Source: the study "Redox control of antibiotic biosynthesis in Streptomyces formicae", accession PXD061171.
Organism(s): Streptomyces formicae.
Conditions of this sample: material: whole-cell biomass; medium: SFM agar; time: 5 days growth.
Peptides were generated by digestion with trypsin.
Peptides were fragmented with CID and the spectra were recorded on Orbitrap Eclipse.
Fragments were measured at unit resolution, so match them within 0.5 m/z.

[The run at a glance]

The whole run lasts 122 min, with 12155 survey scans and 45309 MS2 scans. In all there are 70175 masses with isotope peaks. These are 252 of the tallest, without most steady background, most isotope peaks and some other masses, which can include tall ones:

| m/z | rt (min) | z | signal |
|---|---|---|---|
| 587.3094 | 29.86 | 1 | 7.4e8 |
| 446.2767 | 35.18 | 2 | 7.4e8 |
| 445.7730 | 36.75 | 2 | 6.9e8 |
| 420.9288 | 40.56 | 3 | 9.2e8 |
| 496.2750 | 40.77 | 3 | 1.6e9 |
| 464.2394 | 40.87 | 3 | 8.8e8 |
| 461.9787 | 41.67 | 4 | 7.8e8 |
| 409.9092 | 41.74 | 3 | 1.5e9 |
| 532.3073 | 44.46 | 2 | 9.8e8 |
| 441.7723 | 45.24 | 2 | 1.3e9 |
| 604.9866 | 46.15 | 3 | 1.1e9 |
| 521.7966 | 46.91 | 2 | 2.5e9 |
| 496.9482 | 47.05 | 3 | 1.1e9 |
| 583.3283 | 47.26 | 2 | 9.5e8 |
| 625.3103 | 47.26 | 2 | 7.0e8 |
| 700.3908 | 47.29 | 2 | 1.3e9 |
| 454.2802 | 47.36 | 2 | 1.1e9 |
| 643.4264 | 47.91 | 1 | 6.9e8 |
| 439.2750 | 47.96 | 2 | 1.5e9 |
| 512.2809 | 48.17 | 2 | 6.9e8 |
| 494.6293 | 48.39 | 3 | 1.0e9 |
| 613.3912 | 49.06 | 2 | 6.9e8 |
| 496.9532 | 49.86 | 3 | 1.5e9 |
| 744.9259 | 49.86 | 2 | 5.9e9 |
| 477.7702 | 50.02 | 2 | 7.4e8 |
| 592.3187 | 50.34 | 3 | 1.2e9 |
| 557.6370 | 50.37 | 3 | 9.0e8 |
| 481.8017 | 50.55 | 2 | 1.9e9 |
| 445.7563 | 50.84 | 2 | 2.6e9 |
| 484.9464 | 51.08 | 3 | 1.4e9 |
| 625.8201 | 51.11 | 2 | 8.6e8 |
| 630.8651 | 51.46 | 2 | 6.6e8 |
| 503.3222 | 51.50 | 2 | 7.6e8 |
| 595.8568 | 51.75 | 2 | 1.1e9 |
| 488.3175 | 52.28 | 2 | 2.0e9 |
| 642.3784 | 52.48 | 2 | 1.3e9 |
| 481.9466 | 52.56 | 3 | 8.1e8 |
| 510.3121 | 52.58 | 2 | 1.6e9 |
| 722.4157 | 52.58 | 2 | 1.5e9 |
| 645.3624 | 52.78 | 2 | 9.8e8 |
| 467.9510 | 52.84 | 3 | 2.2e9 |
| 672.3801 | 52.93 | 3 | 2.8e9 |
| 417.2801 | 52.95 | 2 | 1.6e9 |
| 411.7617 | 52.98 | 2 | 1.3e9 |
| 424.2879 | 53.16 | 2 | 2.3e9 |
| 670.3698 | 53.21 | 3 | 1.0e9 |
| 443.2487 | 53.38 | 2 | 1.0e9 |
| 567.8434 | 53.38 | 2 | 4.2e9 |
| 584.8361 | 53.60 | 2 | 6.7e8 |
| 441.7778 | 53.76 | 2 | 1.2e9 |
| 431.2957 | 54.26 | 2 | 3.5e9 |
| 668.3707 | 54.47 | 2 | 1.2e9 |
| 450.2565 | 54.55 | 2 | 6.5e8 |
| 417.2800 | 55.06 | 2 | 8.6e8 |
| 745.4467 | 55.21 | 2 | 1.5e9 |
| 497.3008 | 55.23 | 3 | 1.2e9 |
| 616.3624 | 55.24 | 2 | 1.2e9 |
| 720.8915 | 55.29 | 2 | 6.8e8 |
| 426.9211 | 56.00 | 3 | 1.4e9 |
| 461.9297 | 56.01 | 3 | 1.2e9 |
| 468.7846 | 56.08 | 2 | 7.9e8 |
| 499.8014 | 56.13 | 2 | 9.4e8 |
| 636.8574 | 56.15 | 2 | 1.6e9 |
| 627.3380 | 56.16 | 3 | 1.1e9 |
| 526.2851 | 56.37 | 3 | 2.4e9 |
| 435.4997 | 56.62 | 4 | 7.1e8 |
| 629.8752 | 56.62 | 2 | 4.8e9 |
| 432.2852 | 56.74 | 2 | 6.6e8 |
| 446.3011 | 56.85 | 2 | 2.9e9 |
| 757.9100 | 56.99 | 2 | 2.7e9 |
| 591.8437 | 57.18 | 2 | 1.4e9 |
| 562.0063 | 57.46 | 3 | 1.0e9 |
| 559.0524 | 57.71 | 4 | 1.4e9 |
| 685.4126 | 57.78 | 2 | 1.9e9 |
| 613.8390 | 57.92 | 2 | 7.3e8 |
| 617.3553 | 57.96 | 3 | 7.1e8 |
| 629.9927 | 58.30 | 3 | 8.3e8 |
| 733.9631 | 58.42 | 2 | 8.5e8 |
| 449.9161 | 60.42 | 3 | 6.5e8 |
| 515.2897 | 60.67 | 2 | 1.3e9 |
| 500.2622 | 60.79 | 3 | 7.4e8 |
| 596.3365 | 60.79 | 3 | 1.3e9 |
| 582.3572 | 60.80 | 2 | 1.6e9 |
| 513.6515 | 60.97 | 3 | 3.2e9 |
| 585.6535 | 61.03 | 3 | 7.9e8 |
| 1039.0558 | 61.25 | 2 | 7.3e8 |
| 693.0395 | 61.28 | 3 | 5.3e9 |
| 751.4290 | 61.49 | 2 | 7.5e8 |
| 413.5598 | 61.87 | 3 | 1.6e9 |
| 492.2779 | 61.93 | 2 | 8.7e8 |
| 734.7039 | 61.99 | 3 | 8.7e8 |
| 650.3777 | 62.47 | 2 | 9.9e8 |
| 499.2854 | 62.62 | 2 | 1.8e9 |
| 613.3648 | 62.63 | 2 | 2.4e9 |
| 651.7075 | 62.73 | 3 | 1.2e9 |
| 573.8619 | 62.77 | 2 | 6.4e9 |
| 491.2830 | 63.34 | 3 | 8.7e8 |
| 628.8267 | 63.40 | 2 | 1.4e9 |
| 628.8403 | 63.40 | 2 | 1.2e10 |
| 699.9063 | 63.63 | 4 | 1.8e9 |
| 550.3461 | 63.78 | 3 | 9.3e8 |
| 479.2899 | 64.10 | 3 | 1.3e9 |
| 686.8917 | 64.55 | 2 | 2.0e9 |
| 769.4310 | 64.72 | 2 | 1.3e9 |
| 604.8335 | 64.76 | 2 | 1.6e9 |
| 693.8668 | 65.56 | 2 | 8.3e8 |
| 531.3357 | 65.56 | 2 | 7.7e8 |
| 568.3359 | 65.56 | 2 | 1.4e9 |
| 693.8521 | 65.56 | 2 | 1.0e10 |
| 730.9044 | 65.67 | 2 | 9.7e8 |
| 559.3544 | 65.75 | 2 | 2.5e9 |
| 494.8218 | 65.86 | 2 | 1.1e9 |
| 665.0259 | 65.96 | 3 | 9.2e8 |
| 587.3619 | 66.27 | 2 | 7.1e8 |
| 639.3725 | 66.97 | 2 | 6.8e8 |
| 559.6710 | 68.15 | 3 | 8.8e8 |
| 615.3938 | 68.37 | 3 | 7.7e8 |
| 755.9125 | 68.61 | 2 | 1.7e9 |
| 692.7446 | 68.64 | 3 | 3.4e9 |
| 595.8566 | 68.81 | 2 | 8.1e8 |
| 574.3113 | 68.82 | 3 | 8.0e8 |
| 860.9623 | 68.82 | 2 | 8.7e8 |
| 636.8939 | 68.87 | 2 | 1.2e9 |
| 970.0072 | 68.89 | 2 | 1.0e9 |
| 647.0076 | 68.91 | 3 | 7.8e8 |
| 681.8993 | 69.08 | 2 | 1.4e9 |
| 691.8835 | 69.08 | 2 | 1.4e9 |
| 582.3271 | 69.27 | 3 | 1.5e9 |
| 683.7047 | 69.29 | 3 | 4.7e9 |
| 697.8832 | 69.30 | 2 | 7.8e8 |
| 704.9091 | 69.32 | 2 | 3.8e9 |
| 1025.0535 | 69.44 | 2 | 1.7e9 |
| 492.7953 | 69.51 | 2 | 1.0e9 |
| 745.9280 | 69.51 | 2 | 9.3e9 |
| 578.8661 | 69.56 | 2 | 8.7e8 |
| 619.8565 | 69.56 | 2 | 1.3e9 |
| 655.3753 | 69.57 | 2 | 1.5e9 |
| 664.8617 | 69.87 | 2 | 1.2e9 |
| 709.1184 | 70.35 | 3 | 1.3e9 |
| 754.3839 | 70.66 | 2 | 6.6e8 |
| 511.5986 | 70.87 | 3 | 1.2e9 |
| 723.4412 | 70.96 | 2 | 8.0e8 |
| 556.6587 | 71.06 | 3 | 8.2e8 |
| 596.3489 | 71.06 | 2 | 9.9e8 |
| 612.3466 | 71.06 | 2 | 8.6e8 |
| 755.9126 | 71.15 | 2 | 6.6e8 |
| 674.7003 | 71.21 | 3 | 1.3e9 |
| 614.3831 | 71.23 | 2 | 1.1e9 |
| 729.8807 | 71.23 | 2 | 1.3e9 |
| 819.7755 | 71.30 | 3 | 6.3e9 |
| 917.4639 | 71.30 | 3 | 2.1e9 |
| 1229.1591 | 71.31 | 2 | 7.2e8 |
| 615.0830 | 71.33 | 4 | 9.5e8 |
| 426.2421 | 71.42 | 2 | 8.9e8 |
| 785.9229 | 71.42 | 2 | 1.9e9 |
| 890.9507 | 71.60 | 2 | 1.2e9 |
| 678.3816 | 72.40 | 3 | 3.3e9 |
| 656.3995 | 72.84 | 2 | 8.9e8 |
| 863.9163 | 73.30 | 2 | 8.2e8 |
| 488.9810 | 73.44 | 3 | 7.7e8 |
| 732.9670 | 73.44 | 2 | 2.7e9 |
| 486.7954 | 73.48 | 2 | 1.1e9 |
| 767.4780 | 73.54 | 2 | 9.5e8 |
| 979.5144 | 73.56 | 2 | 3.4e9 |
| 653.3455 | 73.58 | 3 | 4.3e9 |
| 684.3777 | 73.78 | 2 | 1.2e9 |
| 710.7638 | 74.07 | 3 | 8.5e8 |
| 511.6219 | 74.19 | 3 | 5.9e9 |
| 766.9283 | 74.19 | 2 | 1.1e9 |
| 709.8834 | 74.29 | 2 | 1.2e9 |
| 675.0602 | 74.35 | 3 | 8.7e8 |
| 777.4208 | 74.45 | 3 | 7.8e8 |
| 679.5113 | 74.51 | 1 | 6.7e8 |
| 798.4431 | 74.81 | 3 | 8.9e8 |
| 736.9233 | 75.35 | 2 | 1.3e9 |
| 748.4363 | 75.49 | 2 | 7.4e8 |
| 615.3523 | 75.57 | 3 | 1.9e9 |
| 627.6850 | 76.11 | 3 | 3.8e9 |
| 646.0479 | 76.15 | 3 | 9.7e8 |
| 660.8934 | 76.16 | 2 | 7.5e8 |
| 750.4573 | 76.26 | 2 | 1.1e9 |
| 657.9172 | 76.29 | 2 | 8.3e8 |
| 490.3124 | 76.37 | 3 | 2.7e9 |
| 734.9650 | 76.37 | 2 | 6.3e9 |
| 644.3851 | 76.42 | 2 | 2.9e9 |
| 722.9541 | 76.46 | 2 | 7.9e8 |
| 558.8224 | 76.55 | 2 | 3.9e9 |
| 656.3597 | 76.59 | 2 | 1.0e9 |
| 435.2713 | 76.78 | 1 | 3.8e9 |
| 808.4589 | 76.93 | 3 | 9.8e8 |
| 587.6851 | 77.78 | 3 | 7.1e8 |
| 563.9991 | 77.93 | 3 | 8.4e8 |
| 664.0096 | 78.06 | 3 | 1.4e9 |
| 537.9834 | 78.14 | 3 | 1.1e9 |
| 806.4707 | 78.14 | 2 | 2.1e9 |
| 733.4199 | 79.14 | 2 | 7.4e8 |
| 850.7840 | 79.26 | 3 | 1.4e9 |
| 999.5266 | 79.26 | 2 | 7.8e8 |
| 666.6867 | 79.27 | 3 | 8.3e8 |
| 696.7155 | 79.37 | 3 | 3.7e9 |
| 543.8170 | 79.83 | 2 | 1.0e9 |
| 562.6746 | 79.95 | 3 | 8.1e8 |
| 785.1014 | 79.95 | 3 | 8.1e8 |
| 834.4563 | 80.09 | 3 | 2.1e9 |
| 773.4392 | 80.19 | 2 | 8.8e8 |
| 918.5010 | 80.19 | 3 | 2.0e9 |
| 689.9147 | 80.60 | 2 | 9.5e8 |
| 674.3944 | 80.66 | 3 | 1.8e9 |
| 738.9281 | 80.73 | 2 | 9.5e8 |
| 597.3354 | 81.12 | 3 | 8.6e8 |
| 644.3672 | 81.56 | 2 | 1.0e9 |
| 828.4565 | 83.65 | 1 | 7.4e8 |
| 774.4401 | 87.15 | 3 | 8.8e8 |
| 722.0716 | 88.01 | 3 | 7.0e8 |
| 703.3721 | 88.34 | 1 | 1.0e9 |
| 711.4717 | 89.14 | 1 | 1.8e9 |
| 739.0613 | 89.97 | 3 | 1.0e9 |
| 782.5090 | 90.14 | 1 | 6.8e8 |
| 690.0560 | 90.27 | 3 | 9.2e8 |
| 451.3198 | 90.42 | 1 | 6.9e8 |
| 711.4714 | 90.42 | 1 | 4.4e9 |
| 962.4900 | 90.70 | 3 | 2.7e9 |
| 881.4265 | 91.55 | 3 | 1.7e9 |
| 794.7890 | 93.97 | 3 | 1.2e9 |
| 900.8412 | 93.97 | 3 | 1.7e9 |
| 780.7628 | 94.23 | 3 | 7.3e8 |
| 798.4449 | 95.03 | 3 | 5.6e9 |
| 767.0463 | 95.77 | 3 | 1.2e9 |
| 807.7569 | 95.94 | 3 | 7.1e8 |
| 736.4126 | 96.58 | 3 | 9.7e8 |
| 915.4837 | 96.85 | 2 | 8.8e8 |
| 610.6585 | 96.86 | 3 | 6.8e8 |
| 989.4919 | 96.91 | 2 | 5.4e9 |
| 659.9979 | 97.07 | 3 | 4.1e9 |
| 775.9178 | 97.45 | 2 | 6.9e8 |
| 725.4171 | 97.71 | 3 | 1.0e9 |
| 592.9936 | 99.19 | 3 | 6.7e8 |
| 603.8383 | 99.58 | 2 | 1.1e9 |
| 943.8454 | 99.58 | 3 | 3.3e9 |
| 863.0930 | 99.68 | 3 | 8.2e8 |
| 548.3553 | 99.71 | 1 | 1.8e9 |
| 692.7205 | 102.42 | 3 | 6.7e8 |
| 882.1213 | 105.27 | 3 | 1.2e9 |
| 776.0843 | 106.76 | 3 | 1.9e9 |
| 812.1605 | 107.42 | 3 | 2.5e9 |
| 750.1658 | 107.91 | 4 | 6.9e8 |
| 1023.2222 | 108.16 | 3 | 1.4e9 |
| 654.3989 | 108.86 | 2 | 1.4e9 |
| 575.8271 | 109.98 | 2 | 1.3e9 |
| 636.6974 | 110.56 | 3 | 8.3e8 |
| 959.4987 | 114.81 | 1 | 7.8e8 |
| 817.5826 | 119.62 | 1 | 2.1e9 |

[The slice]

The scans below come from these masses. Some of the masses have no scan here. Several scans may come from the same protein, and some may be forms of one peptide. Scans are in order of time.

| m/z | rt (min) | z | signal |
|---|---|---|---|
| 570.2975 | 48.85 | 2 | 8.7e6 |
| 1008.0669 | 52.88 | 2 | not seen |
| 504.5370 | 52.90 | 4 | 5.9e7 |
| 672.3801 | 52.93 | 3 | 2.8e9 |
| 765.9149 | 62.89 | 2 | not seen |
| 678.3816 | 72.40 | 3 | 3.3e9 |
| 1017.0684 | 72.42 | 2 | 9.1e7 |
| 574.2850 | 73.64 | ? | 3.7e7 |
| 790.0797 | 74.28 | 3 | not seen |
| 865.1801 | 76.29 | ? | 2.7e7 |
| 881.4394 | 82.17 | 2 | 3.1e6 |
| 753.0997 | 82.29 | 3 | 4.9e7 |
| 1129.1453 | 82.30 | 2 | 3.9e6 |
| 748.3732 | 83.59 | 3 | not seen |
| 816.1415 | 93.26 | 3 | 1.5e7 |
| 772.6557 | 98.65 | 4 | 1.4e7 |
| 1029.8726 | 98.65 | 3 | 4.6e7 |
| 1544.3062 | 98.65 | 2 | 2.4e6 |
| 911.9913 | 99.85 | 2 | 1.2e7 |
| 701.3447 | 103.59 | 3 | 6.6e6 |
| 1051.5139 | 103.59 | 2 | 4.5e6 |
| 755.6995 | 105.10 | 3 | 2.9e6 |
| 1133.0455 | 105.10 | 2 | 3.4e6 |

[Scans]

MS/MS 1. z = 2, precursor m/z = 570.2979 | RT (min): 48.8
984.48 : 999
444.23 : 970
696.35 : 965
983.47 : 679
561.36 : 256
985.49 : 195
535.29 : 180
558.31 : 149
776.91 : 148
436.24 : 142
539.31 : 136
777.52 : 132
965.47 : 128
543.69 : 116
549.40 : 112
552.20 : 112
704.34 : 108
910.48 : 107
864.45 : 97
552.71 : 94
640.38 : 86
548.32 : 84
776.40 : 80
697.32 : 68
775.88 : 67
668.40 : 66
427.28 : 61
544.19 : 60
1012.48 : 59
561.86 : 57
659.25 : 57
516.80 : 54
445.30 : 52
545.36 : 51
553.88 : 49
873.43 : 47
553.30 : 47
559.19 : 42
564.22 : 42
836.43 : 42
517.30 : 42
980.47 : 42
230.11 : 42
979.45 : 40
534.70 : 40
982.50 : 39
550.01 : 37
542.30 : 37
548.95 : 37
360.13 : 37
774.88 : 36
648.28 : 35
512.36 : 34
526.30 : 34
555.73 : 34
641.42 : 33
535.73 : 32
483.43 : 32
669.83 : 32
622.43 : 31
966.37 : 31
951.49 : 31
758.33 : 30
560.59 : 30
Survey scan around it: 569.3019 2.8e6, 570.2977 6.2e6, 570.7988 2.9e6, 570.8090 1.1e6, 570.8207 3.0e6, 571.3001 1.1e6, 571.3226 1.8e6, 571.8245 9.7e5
Matches:
  (tmtpro)-MMEPATR (highly likely)
Fragment annotation:
ion	m/z
y4	444.23
y6	704.34
b1	436.24
b3	696.35
b5	864.45
b6	965.47
y4-NH3	427.28
b2-H2O	549.40
a2	539.31
a3	668.40
a5	836.43
parent-H2O²⁺	561.36
y4 13C	445.30
b3 13C	697.32
b6 13C	966.37

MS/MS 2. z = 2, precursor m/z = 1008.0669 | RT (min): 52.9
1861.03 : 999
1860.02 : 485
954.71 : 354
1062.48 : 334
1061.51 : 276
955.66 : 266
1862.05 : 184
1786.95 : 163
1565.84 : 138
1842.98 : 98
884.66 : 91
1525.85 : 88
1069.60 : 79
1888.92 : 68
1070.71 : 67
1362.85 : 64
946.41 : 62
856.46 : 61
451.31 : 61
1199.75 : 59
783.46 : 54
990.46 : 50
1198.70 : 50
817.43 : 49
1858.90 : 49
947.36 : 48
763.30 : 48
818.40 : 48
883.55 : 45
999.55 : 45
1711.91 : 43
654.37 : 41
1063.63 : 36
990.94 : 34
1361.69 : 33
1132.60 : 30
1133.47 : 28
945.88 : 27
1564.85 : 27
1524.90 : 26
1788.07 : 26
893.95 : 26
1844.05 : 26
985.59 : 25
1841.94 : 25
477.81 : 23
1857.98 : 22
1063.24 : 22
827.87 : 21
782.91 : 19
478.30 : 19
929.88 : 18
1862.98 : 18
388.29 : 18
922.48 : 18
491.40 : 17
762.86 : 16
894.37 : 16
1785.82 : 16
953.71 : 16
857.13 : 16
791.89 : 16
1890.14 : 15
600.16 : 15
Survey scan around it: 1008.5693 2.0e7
Matches:
  (tmtpro)-GEYYEDAK(tmtpro)K(tmtpro) (almost certain)
Fragment annotation:
ion	m/z
y1	451.31
y2	883.55
y3	954.71
y4	1069.60
y5	1198.70
y6	1361.69
y7	1524.90
b3	654.37
b4	817.43
b5	946.41
b6	1061.51
b7	1132.60
b8	1564.85
b5 13C	947.36
y3 13C	955.66
y4 13C	1070.71

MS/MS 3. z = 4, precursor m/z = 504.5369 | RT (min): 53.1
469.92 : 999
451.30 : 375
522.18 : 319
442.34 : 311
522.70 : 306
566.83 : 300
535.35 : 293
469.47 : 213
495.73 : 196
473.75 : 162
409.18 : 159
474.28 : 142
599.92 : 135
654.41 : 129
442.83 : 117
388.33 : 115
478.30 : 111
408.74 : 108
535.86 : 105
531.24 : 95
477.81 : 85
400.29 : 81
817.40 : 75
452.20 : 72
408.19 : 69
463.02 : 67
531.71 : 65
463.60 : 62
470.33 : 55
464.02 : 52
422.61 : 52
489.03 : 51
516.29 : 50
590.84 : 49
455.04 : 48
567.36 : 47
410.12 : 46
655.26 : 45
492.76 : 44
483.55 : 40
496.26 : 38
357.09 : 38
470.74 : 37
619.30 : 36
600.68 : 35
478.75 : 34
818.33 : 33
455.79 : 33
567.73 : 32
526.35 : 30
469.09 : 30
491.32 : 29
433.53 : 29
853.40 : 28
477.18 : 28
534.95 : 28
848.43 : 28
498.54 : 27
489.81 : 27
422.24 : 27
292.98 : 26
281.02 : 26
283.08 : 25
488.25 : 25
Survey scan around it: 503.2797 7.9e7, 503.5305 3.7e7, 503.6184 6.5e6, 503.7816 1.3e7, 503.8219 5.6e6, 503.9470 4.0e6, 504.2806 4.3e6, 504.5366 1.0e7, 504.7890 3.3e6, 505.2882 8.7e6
The same neutral mass as scan 2, in a different charge state and at about the same time. The peaks in common include scan 2's b3, b4 and y1.
Matches:
  (tmtpro)-GEYYEDAK(tmtpro)K(tmtpro) (almost certain)
Fragment annotation:
ion	m/z
y1	451.30
y2²⁺	442.34
y3²⁺	477.81
y4²⁺	535.35
y5²⁺	599.92
b2	491.32
b3	654.41
b4	817.40
b4²⁺	409.18
b5²⁺	473.75
b6²⁺	531.24
b7²⁺	566.83
b6-H2O²⁺	522.18
b4-H2O²⁺ or y5³⁺	400.29
y1 13C	452.20
b3 13C	655.26
b4 13C	818.33

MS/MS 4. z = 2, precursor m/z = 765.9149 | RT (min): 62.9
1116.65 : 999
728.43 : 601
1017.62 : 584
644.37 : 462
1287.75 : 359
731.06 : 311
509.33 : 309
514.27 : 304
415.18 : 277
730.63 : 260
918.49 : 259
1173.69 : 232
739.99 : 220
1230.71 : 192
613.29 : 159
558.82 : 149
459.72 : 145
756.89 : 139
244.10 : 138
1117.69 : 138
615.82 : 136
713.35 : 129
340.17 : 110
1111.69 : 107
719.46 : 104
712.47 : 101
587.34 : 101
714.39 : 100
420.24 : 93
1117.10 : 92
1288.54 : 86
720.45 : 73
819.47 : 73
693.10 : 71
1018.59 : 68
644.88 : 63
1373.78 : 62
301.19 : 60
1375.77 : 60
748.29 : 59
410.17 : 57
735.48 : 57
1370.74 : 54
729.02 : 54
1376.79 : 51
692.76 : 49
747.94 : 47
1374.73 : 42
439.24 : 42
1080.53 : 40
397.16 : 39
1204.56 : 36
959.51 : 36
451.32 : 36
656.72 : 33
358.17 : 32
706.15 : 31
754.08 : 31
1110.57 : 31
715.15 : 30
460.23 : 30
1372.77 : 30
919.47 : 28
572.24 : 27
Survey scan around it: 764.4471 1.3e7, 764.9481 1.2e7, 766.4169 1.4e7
Matches:
  (tmtpro)-HYDVVVVGGGPAG (almost certain)
Fragment annotation:
ion	m/z
y3	244.10
y4	301.19
y5	358.17
y6	415.18
y7	514.27
y8	613.29
y9	712.47
b4	819.47
b5	918.49
b6	1017.62
b6²⁺	509.33
b7	1116.65
b7²⁺	558.82
b8	1173.69
b9	1230.71
b9²⁺	615.82
b10	1287.75
b10²⁺	644.37
b12²⁺	728.43
y5-H2O	340.17
y6-H2O	397.16
b2-H2O	587.34
parent-H2O²⁺	756.89
b5 13C	919.47
b6 13C	1018.59

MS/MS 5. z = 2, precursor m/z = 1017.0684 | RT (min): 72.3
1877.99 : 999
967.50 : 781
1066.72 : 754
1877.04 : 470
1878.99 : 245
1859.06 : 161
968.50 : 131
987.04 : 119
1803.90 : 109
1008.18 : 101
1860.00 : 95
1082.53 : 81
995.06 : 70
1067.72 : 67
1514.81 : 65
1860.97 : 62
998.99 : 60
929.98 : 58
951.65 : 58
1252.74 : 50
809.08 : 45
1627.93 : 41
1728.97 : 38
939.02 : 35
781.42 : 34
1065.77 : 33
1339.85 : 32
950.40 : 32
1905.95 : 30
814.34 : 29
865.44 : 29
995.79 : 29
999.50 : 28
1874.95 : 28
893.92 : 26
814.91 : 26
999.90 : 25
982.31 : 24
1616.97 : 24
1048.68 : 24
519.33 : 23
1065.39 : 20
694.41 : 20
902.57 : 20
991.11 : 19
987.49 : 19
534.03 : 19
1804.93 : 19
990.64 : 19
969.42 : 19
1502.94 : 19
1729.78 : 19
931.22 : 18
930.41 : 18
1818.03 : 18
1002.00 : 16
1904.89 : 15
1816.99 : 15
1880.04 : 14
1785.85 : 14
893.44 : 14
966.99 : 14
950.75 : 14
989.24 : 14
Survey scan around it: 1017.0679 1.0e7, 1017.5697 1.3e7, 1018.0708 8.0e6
Matches:
  (tmtpro)-TIK(tmtpro)DWSYNLER (almost certain)
Fragment annotation:
ion	m/z
y5	694.41
y6	781.42
y7	967.50
y8	1082.53
y9	1514.81
y10	1627.93
b2	519.33
b3	951.65
b4	1066.72
b5	1252.74
b6	1339.85
b7	1502.94
b8	1616.97
b8²⁺	809.08
b10	1859.06
y7-NH3	950.40
b4-H2O	1048.68
parent-H2O²⁺	1008.18
y7 13C	968.50
b4 13C	1067.72
b10 13C	1860.00

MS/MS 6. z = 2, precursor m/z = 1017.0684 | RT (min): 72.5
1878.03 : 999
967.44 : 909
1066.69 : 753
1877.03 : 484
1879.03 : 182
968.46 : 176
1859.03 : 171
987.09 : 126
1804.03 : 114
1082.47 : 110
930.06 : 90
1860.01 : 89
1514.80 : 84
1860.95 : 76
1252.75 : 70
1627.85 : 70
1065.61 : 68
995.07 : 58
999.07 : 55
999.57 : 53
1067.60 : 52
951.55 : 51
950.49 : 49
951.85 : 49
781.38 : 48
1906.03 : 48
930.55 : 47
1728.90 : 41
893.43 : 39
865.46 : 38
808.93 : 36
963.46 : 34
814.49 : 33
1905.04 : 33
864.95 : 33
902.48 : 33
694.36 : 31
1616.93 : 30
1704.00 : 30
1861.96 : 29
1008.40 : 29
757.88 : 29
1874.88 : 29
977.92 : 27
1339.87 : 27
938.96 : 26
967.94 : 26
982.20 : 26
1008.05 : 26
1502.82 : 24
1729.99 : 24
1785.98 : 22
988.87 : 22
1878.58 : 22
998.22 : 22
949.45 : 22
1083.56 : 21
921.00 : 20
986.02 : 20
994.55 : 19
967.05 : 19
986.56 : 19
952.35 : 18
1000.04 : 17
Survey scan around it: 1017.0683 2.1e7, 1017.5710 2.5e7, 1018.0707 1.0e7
Same precursor as scan 5 and at about the same time. Shared peaks include that scan's b8, b10, y5, y6, y7, y8, y9 and y10.
Matches:
  (tmtpro)-TIK(tmtpro)DWSYNLER (almost certain)
Fragment annotation:
ion	m/z
y5	694.36
y6	781.38
y7	967.44
y8	1082.47
y9	1514.80
y9²⁺	757.88
y10	1627.85
y10²⁺	814.49
b3	951.55
b4	1066.69
b5	1252.75
b6	1339.87
b7	1502.82
b8	1616.93
b9	1729.99
b10	1859.03
b10²⁺	930.06
y7-H2O	949.45
y7-NH3	950.49
parent-H2O²⁺	1008.05
b4 13C	1067.60
y8 13C	1083.56
b10 13C	1860.01

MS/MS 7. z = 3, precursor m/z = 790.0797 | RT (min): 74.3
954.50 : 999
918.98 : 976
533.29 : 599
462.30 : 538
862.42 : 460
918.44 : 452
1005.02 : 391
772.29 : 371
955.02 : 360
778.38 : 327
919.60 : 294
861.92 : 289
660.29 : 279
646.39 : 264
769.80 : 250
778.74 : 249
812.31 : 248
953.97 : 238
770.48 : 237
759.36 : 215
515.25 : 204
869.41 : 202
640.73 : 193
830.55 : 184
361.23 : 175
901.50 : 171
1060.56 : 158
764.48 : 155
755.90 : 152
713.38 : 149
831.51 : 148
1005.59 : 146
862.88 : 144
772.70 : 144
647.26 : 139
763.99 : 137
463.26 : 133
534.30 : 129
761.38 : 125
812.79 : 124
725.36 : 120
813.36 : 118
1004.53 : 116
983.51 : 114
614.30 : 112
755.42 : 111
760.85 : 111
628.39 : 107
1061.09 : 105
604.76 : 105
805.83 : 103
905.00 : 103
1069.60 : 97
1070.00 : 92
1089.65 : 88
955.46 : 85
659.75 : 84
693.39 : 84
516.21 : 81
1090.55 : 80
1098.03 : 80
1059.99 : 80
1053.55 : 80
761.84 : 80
Matches:
  HYDVVVVGGGPAGASTAALLATEGR (almost certain)
Fragment annotation:
ion	m/z
y3	361.23
y4	462.30
y5	533.29
y6	646.39
y7	759.36
y8	830.55
y9	901.50
y11	1089.65
y15²⁺	693.39
b4	515.25
b5	614.30
b6	713.38
b8	869.41
b10	983.51
b13²⁺	604.76
b19²⁺	862.42
b20²⁺	918.98
b21²⁺	954.50
b22²⁺	1005.02
y6-H2O	628.39
y4 13C	463.26
b4 13C	516.21
y5 13C	534.30
y6 13C	647.26

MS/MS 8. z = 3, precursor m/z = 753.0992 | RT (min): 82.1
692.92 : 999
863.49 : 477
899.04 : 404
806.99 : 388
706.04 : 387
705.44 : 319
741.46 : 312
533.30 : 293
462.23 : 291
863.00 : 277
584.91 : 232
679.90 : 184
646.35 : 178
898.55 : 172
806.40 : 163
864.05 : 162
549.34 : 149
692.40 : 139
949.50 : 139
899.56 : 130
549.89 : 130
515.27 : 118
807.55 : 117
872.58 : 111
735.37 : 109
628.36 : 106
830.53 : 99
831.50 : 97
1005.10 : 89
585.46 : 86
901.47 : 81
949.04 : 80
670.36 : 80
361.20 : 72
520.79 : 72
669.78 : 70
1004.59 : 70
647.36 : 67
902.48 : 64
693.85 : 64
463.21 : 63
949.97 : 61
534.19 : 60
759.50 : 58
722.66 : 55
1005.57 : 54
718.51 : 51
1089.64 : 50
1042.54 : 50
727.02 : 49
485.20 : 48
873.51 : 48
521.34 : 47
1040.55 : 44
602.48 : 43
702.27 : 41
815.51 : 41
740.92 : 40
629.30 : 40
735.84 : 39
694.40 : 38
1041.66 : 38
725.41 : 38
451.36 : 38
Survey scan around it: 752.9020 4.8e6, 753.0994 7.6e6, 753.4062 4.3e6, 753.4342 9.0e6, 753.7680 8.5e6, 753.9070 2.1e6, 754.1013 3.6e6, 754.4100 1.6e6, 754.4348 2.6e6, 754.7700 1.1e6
Against scan 7, this peptide measures about 110.94 Da lighter. Recurring here: that scan's y3, y4, y5, y6, y7, y8, y9 and y11. Moved by the same mass, divided by the ion's charge: scan 7's b6 to 602.48 (b3 here), b10 to 872.58 (b7 here), b20²⁺ to 863.49 (b17²⁺ here), b21²⁺ to 898.55 (b18²⁺ here), b22²⁺ to 949.50 (b19²⁺ here).
Matches:
  (tmtpro)-VVVVGGGPAGASTAALLATEGR (almost certain)
Fragment annotation:
ion	m/z
y3	361.20
y4	462.23
y5	533.30
y6	646.35
y7	759.50
y8	830.53
y9	901.47
y11	1089.64
b3	602.48
b6	815.51
b7	872.58
b9	1040.55
b11²⁺	584.91
b16²⁺	806.40
b17²⁺	863.49
b18²⁺	898.55
b19²⁺	949.50
y5-H2O	515.27
b14-H2O²⁺	705.44
b12²⁺ or y6-H2O	628.36
y4 13C	463.21
y5 13C	534.19
y6 13C	647.36
b7 13C	873.51

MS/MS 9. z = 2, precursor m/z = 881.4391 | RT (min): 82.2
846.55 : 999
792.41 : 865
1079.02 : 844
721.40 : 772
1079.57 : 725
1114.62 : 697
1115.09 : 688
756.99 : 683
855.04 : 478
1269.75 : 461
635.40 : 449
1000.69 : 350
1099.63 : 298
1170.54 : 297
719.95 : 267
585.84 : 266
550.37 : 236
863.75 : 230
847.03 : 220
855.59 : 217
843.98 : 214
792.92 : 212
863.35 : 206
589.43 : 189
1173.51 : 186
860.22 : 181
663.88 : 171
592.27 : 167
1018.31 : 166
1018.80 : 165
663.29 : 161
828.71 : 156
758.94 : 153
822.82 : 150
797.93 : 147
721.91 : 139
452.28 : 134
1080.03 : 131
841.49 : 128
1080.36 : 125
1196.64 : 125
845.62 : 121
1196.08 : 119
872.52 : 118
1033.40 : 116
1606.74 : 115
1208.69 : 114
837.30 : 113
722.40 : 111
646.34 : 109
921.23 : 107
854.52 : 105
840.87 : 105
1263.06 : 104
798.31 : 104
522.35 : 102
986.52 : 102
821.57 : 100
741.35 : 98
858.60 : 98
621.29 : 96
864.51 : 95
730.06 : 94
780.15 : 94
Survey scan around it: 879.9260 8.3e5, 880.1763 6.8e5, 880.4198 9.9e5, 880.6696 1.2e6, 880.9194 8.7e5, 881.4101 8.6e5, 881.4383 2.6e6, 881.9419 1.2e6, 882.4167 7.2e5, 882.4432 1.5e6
Matches:
  (tmtpro)-FHGPGWLAVGDAAC(cam) (almost certain)
Fragment annotation:
ion	m/z
y6	592.27
y7	663.29
y12	1173.51
b1	452.28
b2	589.43
b3	646.34
b6	986.52
b7	1099.63
b8	1170.54
b9	1269.75
b9²⁺	635.40
b11²⁺	721.40
b12²⁺	756.99
b13²⁺	792.41
parent-H2O²⁺	872.52

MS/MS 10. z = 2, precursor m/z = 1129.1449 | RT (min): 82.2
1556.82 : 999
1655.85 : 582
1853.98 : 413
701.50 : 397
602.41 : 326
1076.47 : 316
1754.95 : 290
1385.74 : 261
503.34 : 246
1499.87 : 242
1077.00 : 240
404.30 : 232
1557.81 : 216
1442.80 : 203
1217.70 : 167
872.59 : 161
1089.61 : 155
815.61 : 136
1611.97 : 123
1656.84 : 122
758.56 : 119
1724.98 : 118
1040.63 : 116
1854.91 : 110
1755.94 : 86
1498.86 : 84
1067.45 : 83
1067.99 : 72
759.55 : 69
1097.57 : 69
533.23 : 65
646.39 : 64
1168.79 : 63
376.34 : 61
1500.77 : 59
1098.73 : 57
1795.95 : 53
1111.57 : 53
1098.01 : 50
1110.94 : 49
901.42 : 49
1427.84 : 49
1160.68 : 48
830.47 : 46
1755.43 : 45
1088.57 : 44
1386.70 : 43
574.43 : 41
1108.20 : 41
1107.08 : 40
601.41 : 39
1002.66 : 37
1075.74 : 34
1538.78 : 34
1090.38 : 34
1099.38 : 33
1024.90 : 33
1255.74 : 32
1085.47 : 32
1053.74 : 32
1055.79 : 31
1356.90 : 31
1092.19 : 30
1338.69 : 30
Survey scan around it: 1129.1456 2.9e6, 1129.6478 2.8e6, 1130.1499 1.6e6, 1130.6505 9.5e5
Same neutral mass as scan 8, at another charge and at about the same time. Shared peaks include scan 8's b6, b7, b9, y5, y6, y8, y9 and y11.
Matches:
  (tmtpro)-VVVVGGGPAGASTAALLATEGR (almost certain)
Fragment annotation:
ion	m/z
y5	533.23
y6	646.39
y8	830.47
y9	901.42
y10	1002.66
y11	1089.61
y12	1160.68
y13	1217.70
y15	1385.74
y16	1442.80
y17	1499.87
y18	1556.82
y19	1655.85
y20	1754.95
y21	1853.98
b1	404.30
b2	503.34
b3	602.41
b4	701.50
b5	758.56
b6	815.61
b7	872.59
b9	1040.63
b10	1097.57
b11	1168.79
b12	1255.74
b13	1356.90
b14	1427.84
b15	1498.86
b16	1611.97
b17	1724.98
b18	1795.95
y18-H2O	1538.78
b13-H2O	1338.69
a1	376.34
a3	574.43
y15 13C	1386.70
y17 13C	1500.77
y18 13C	1557.81
y19 13C	1656.84
y21 13C	1854.91

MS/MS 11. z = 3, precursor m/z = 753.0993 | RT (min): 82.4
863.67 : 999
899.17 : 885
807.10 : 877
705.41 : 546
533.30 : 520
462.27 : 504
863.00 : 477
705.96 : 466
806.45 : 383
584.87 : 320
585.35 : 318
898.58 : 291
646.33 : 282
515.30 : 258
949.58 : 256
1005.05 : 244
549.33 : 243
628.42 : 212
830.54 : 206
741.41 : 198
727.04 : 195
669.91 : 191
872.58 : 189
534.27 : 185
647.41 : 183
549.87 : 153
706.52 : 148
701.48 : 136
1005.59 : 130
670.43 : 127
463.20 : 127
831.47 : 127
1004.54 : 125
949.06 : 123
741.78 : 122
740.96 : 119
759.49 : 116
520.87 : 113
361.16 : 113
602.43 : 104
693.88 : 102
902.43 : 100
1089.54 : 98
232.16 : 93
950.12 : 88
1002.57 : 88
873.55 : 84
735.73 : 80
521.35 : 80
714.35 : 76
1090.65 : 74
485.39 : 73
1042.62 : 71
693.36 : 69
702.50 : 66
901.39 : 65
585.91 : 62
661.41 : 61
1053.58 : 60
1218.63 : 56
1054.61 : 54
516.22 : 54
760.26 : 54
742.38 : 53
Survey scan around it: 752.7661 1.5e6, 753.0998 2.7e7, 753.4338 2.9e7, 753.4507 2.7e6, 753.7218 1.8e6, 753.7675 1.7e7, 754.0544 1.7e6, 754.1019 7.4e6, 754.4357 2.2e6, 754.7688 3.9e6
The same precursor as scan 8 and at about the same time. Recurring here: that scan's y3, y4, y5, y6, y7, y8, y9 and y11.
Matches:
  (tmtpro)-VVVVGGGPAGASTAALLATEGR (almost certain)
Fragment annotation:
ion	m/z
y2	232.16
y3	361.16
y4	462.27
y5	533.30
y6	646.33
y7	759.49
y8	830.54
y9	901.39
y10	1002.57
y11	1089.54
y15²⁺	693.36
b3	602.43
b4	701.48
b7	872.58
b9²⁺	520.87
b11²⁺	584.87
b14²⁺	714.35
b16²⁺	806.45
b17²⁺	863.00
b18²⁺	898.58
b19²⁺	949.06
y5-H2O	515.30
b2-H2O	485.39
b13-H2O²⁺	669.91
b14-H2O²⁺	705.41
b15-H2O²⁺	740.96
b12²⁺ or y6-H2O	628.42
y4 13C	463.20
y5 13C	534.27
b4 13C	702.50
y8 13C	831.47
b7 13C	873.55
y11 13C	1090.65

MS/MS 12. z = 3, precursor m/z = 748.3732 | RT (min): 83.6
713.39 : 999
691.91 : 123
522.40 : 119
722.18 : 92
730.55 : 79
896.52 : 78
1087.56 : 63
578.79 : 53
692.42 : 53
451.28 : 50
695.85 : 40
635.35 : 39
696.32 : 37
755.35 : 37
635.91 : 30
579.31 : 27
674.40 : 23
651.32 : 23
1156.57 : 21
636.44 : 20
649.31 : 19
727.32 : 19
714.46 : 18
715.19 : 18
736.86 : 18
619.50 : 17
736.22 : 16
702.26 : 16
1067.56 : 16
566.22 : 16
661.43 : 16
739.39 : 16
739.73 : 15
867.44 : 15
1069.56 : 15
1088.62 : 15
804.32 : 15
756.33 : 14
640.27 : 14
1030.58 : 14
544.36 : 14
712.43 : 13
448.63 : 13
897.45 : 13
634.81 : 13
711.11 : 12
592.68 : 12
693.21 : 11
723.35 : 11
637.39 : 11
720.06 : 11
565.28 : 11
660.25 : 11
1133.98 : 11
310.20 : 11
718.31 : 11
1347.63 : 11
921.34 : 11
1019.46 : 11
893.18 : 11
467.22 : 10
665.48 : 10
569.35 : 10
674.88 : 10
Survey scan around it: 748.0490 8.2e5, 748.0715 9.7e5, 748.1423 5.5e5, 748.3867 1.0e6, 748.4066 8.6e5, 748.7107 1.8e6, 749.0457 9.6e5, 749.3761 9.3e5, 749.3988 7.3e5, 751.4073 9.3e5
Matches:
  (tmtpro)-TFSFADGGPYPYAYQVR (highly likely)
Fragment annotation:
ion	m/z
y7	896.52
y9	1156.57
y9²⁺	578.79
y11²⁺	635.91
b8	1087.56
b10²⁺	674.40
b11-H2O²⁺	713.39
y7 13C	897.45
b8 13C	1088.62

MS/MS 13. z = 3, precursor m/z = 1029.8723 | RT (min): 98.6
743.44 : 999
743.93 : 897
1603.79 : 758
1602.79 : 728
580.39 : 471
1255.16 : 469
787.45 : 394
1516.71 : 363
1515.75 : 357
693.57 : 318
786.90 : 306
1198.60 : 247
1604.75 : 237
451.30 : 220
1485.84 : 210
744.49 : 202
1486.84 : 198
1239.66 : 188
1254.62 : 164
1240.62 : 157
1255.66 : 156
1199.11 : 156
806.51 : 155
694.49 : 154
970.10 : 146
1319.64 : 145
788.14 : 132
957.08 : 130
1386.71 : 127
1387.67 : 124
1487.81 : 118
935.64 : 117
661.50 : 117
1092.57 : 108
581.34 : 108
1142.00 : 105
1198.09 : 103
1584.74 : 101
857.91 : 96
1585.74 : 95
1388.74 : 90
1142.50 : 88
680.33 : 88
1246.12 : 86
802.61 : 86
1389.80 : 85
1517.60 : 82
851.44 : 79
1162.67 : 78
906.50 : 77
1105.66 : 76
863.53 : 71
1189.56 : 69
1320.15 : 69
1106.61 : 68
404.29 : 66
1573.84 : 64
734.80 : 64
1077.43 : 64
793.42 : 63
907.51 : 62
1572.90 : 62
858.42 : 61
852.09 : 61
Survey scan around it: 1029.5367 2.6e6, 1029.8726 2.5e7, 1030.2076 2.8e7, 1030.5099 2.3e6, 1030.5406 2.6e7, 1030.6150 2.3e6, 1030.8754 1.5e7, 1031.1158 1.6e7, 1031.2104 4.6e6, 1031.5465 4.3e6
Matches:
  (tmtpro)-VSGLSDGGDFFESPPEGGLELLEK(tmtpro) (almost certain)
Fragment annotation:
ion	m/z
y1	451.30
y2	580.39
y3	693.57
y4	806.51
y5	935.64
y7	1105.66
y8	1162.67
y11	1485.84
y11²⁺	743.44
y12	1572.90
y12²⁺	786.90
y13²⁺	851.44
b1	404.29
b4	661.50
b6	863.53
b9	1092.57
b10	1239.66
b11	1386.71
b12	1515.75
b13	1602.79
b20²⁺	1142.00
b21²⁺	1198.09
b22²⁺	1254.62
b23²⁺	1319.64
b13-H2O	1584.74
y2 13C	581.34
y3 13C	694.49
b10 13C	1240.62
b11 13C	1387.67
y11 13C	1486.84
b12 13C	1516.71
y12 13C	1573.84
b13-H2O 13C	1585.74
b13 13C	1603.79

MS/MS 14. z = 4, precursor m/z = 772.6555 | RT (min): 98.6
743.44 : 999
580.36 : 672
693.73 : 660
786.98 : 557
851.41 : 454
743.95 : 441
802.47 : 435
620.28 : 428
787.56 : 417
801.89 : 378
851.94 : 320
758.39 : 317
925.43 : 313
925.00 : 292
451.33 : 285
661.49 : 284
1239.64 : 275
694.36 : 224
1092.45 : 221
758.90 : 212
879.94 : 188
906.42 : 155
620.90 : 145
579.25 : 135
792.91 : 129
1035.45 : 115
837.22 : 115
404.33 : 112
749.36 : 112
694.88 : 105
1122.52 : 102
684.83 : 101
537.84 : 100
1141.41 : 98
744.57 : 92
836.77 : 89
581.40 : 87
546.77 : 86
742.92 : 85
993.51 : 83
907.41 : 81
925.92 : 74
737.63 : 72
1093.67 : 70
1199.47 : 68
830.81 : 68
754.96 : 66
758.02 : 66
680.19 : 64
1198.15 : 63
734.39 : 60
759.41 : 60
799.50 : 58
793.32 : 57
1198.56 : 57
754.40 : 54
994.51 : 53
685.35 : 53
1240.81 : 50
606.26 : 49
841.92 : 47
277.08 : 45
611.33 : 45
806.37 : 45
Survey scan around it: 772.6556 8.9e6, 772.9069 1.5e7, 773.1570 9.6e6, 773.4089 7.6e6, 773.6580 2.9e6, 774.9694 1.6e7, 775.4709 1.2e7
Same neutral mass as scan 13, in a different charge state and at about the same time. Recurring here: that scan's b9, b10, b21²⁺, y1, y2, y11²⁺, y12²⁺ and y13²⁺.
Matches:
  (tmtpro)-VSGLSDGGDFFESPPEGGLELLEK(tmtpro) (almost certain)
Fragment annotation:
ion	m/z
y1	451.33
y2	580.36
y11²⁺	743.44
y12²⁺	786.98
y13²⁺	851.41
y14²⁺	925.43
b1	404.33
b4	661.49
b9	1092.45
b9²⁺	546.77
b10	1239.64
b10²⁺	620.28
b12²⁺	758.39
b13²⁺	801.89
b20²⁺	1141.41
b21²⁺	1198.15
b12-H2O²⁺	749.36
b13-H2O²⁺	792.91
y2 13C	581.40
b10 13C	1240.81

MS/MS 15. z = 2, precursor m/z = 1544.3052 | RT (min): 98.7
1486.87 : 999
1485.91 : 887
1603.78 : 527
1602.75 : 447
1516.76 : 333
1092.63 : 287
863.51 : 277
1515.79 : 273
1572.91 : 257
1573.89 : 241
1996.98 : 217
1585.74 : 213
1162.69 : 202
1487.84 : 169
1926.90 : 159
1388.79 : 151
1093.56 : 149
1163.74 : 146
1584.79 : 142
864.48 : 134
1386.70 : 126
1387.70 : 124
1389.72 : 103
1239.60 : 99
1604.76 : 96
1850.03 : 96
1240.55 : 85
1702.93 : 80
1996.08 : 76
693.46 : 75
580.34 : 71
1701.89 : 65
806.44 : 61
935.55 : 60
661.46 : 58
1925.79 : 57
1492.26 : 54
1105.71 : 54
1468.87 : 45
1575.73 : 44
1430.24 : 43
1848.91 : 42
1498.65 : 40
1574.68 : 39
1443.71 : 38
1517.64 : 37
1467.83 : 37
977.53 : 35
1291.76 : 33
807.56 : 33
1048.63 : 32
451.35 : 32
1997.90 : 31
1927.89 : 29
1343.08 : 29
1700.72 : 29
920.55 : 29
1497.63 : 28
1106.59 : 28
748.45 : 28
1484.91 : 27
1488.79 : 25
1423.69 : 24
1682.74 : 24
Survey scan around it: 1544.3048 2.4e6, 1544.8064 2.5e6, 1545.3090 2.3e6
Same neutral mass as scan 13, in a different charge state and at about the same time. The peaks in common include scan 13's y2, y3, y4, y5, y7, y8, y11 and y12.
Matches:
  (tmtpro)-VSGLSDGGDFFESPPEGGLELLEK(tmtpro) (almost certain)
Fragment annotation:
ion	m/z
y1	451.35
y2	580.34
y3	693.46
y4	806.44
y5	935.55
y6	1048.63
y7	1105.71
y8	1162.69
y9	1291.76
y10	1388.79
y11	1485.91
y12	1572.91
y13	1701.89
y14	1848.91
y15	1996.08
b4	661.46
b5	748.45
b6	863.51
b7	920.55
b8	977.53
b9	1092.63
b10	1239.60
b11	1386.70
b12	1515.79
b13	1602.75
b16	1925.79
y11-H2O	1467.83
y11-NH3	1468.87
b12-H2O	1497.63
b13-H2O	1584.79
b13-NH3	1585.74
y4 13C	807.56
b6 13C	864.48
b9 13C	1093.56
y7 13C	1106.59
y8 13C	1163.74
b10 13C	1240.55
b11 13C	1387.70
y10 13C	1389.72
y11 13C	1486.87
y12 13C	1573.89
b13 13C	1603.78
y13 13C	1702.93

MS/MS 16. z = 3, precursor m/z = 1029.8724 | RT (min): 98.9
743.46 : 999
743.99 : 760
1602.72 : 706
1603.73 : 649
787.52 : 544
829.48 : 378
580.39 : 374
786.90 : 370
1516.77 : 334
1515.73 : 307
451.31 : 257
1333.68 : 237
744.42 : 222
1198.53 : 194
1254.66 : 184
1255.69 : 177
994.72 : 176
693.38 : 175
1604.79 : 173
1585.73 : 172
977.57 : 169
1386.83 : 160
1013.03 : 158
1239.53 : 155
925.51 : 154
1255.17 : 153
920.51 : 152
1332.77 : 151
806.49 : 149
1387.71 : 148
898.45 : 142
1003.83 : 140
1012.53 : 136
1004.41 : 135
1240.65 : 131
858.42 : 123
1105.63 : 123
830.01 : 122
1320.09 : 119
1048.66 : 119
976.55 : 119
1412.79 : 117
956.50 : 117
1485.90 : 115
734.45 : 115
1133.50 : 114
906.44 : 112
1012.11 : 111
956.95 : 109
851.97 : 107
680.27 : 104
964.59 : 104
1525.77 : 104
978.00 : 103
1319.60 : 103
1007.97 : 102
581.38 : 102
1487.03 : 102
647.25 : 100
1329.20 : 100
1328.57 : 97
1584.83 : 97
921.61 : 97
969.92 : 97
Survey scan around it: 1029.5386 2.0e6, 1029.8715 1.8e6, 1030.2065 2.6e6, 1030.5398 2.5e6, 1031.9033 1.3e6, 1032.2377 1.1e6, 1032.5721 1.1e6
Same precursor as scan 13 and at about the same time. Shared peaks include that scan's y1, y2, y3, y4, y7, y11, y11²⁺ and y12²⁺.
Matches:
  (tmtpro)-VSGLSDGGDFFESPPEGGLELLEK(tmtpro) (almost certain)
Fragment annotation:
ion	m/z
y1	451.31
y2	580.39
y3	693.38
y4	806.49
y6	1048.66
y7	1105.63
y11	1485.90
y11²⁺	743.46
y12²⁺	786.90
b7	920.51
b8	977.57
b10	1239.53
b11	1386.83
b12	1515.73
b13	1602.72
b22²⁺	1254.66
b23²⁺	1319.60
y23-H2O²⁺	1333.68
y2 13C	581.38
b7 13C	921.61
b10 13C	1240.65
b11 13C	1387.71
y11 13C	1487.03
b12 13C	1516.77
b13 13C	1603.73

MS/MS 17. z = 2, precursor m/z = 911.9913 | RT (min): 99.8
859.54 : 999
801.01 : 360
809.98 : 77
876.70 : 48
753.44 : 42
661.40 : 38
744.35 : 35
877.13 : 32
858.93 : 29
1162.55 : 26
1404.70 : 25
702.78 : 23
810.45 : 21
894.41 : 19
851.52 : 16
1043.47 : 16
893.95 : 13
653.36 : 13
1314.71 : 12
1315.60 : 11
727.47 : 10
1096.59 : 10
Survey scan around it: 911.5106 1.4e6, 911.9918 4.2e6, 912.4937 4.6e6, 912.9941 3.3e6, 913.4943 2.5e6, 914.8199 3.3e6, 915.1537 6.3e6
Matches:
  (tmtpro)-GEGLPADVDFVTLVS (about even)
Fragment annotation:
ion	m/z
y11	1162.55
b4	661.40
b8	1043.47
b11	1404.70

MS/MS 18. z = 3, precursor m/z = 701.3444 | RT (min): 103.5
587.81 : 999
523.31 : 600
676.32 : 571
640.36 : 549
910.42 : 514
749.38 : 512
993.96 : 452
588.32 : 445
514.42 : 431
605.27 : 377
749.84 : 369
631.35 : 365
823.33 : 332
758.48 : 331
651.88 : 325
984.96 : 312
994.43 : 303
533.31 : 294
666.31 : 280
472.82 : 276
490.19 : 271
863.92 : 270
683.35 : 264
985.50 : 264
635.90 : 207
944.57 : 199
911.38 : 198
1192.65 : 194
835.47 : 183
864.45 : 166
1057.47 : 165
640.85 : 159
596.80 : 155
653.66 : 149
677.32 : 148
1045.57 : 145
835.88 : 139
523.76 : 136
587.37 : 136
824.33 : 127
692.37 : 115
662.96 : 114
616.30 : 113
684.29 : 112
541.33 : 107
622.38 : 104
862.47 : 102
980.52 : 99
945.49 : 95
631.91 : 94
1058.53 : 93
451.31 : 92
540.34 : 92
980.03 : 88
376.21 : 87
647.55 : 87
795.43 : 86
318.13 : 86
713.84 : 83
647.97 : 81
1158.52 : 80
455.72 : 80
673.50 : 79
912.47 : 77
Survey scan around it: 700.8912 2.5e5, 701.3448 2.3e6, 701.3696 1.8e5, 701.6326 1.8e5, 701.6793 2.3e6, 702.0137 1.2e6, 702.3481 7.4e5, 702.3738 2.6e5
Matches:
  (tmtpro)-DLPQWTFSFADGGPYP (almost certain)
Fragment annotation:
ion	m/z
y3	376.21
y5	490.19
y6	605.27
y7	676.32
y8	823.33
y9	910.42
y9²⁺	455.72
y10	1057.47
y11	1158.52
b2	533.31
b4	758.48
b5	944.57
b6	1045.57
b7	1192.65
b8²⁺	640.36
b9²⁺	713.84
b10²⁺	749.38
b12²⁺	835.47
b13²⁺	863.92
b15²⁺	993.96
b8-H2O²⁺	631.35
b15-H2O²⁺	984.96
y7 13C	677.32
y8 13C	824.33
y9 13C	911.38
b5 13C	945.49
y10 13C	1058.53

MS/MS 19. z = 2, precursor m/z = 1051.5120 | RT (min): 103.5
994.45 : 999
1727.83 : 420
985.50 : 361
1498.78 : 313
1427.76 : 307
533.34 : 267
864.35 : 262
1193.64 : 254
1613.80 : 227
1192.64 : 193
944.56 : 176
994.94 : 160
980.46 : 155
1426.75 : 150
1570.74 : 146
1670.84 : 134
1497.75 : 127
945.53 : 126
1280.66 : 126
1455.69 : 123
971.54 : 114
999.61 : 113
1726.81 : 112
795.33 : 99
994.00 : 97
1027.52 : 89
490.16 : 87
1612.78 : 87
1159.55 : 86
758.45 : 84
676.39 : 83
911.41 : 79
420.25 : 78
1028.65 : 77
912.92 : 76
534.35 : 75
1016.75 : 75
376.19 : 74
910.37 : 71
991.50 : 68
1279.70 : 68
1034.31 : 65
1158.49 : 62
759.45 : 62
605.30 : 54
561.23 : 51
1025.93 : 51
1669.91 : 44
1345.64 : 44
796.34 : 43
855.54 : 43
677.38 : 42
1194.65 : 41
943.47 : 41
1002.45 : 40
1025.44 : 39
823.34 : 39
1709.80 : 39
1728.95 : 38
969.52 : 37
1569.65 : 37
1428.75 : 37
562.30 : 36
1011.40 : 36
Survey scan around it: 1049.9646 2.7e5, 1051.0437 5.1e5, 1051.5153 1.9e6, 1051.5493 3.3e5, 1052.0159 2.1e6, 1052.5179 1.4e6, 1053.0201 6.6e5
The same neutral mass as scan 18, in a different charge state and at about the same time. The peaks in common include scan 18's b7, y3, y5, y6, y7, y8, y9 and y11.
Matches:
  (tmtpro)-DLPQWTFSFADGGPYP (almost certain)
Fragment annotation:
ion	m/z
y3	376.19
y5	490.16
y6	605.30
y7	676.39
y8	823.34
y9	910.37
y11	1158.49
y14	1569.65
b1	420.25
b2	533.34
b4	758.45
b5	944.56
b7	1192.64
b8	1279.70
b9	1426.75
b10	1497.75
b11	1612.78
b12	1669.91
b13	1726.81
y13-NH3	1455.69
b6-H2O	1027.52
b13-NH3	1709.80
b2 13C	534.35
y7 13C	677.38
b5 13C	945.53

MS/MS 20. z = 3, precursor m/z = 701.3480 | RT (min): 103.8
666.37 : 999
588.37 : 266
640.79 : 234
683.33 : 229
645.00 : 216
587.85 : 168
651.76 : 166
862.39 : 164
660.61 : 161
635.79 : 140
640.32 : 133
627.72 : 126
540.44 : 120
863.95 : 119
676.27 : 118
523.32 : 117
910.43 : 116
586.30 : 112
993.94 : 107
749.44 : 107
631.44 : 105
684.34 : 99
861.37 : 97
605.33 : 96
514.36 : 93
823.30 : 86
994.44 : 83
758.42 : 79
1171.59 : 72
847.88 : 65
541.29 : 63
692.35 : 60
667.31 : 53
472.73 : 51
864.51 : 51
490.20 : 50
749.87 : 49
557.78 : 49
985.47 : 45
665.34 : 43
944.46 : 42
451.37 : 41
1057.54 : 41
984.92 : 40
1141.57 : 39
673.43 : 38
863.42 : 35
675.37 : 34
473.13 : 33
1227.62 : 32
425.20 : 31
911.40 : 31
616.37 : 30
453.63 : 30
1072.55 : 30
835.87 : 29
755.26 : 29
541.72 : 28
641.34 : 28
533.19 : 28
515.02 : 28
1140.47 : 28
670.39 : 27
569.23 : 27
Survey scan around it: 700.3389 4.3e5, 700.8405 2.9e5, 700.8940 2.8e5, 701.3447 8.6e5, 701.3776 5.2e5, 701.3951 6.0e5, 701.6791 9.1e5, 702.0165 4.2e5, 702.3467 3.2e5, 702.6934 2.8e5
Same precursor as scan 18 and at about the same time. Shared peaks include scan 18's b13²⁺, b15²⁺, y5, y6, y7, y8, y9 and y10.
Matches:
  (tmtpro)-DLPQWTFSFADGGPYP (highly likely)
Fragment annotation:
ion	m/z
y5	490.20
y6	605.33
y7	676.27
y8	823.30
y9	910.43
y10	1057.54
b4	758.42
b5	944.46
b8²⁺	640.79
b10²⁺	749.44
b13²⁺	863.95
b15²⁺	993.94
b8-H2O²⁺	631.44
y9 13C	911.40

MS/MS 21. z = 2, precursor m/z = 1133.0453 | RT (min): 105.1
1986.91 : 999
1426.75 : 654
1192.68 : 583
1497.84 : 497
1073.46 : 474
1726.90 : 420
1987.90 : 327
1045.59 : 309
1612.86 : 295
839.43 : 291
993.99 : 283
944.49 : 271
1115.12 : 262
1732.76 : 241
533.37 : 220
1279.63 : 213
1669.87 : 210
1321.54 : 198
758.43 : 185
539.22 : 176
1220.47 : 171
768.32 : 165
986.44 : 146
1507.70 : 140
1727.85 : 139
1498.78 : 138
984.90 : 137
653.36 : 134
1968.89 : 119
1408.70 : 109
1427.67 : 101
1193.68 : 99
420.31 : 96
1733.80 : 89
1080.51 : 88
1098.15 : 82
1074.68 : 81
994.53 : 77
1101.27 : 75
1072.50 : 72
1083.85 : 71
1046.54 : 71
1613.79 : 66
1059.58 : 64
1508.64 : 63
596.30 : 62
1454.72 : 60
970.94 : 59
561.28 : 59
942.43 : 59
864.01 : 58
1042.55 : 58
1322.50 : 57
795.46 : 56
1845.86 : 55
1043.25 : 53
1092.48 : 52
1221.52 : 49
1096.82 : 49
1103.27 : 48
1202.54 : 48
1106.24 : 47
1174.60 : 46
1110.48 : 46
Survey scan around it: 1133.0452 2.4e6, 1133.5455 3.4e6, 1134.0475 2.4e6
Relative to scan 20, this peptide measures about 163.05 Da heavier. Recurring here: scan 20's b4 and b5. Moved by the same mass: that scan's y5 to 653.36 (y6 here), y6 to 768.32 (y7 here), y7 to 839.43 (y8 here), y8 to 986.44 (y9 here), y9 to 1073.46 (y10 here).
Matches:
  (tmtpro)-DLPQWTFSFADGGPYPY (almost certain)
Fragment annotation:
ion	m/z
y4	539.22
y5	596.30
y6	653.36
y7	768.32
y8	839.43
y9	986.44
y10	1073.46
y11	1220.47
y12	1321.54
y13	1507.70
y15	1732.76
y16	1845.86
b1	420.31
b2	533.37
b4	758.43
b5	944.49
b6	1045.59
b7	1192.68
b8	1279.63
b9	1426.75
b10	1497.84
b11	1612.86
b12	1669.87
b13	1726.90
b15	1986.91
y11-H2O	1202.54
b7-H2O	1174.60
b9-H2O	1408.70
b15-H2O	1968.89
b6 13C	1046.54
b7 13C	1193.68
y11 13C	1221.52
y12 13C	1322.50
b9 13C	1427.67
b10 13C	1498.78
y13 13C	1508.64
b11 13C	1613.79
b13 13C	1727.85
y15 13C	1733.80
b15 13C	1987.90

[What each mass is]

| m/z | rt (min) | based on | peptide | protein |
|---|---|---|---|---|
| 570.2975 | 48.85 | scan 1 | (tmtpro)-MMEPATR | FAD-binding protein (A0A291QJE3) |
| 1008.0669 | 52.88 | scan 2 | (tmtpro)-GEYYEDAK(tmtpro)K(tmtpro) | FAD-binding protein (A0A291QJE3) |
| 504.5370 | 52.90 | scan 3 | (tmtpro)-GEYYEDAK(tmtpro)K(tmtpro) | FAD-binding protein (A0A291QJE3) |
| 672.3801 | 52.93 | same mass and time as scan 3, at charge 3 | (tmtpro)-GEYYEDAK(tmtpro)K(tmtpro) | FAD-binding protein (A0A291QJE3) |
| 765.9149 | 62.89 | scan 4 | (tmtpro)-HYDVVVVGGGPAG | FAD-binding protein (A0A291QJE3) |
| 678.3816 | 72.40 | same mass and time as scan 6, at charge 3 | (tmtpro)-TIK(tmtpro)DWSYNLER | FAD-binding protein (A0A291QJE3) |
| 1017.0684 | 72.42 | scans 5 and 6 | (tmtpro)-TIK(tmtpro)DWSYNLER | FAD-binding protein (A0A291QJE3) |
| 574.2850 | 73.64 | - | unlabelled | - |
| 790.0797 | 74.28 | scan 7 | HYDVVVVGGGPAGASTAALLATEGR | FAD-binding protein (A0A291QJE3) |
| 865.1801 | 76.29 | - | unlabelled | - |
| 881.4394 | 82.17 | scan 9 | (tmtpro)-FHGPGWLAVGDAAC(cam) | FAD-binding protein (A0A291QJE3) |
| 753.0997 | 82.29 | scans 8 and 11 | (tmtpro)-VVVVGGGPAGASTAALLATEGR | FAD-binding protein (A0A291QJE3) |
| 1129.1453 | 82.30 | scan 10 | (tmtpro)-VVVVGGGPAGASTAALLATEGR | FAD-binding protein (A0A291QJE3) |
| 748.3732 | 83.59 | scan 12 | (tmtpro)-TFSFADGGPYPYAYQVR | FAD-binding protein (A0A291QJE3) |
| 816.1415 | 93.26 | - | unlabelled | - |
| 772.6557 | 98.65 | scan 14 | (tmtpro)-VSGLSDGGDFFESPPEGGLELLEK(tmtpro) | FAD-binding protein (A0A291QJE3) |
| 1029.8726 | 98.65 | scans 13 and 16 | (tmtpro)-VSGLSDGGDFFESPPEGGLELLEK(tmtpro) | FAD-binding protein (A0A291QJE3) |
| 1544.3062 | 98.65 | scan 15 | (tmtpro)-VSGLSDGGDFFESPPEGGLELLEK(tmtpro) | FAD-binding protein (A0A291QJE3) |
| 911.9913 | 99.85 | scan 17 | (tmtpro)-GEGLPADVDFVTLVS (uncertain) | FAD-binding protein (A0A291QJE3), if the peptide is right |
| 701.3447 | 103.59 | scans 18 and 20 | (tmtpro)-DLPQWTFSFADGGPYP | FAD-binding protein (A0A291QJE3) |
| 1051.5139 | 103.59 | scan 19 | (tmtpro)-DLPQWTFSFADGGPYP | FAD-binding protein (A0A291QJE3) |
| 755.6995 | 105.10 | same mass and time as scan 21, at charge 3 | (tmtpro)-DLPQWTFSFADGGPYPY | FAD-binding protein (A0A291QJE3) |
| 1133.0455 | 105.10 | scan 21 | (tmtpro)-DLPQWTFSFADGGPYPY | FAD-binding protein (A0A291QJE3) |

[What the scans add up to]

- Scans 1, 2, 3, 4, 5, 6, 7, 8, 9, 10, 11, 12, 13, 14, 15, 16, 18, 19, 20 and 21: 11 peptides of FAD-binding protein (KY5_6674, A0A291QJE3). These scans cover residues 7-31, 85-106, 262-268, 274-298, 365-373 and 391-414 of its 430 residues. Scan 17 may belong here too.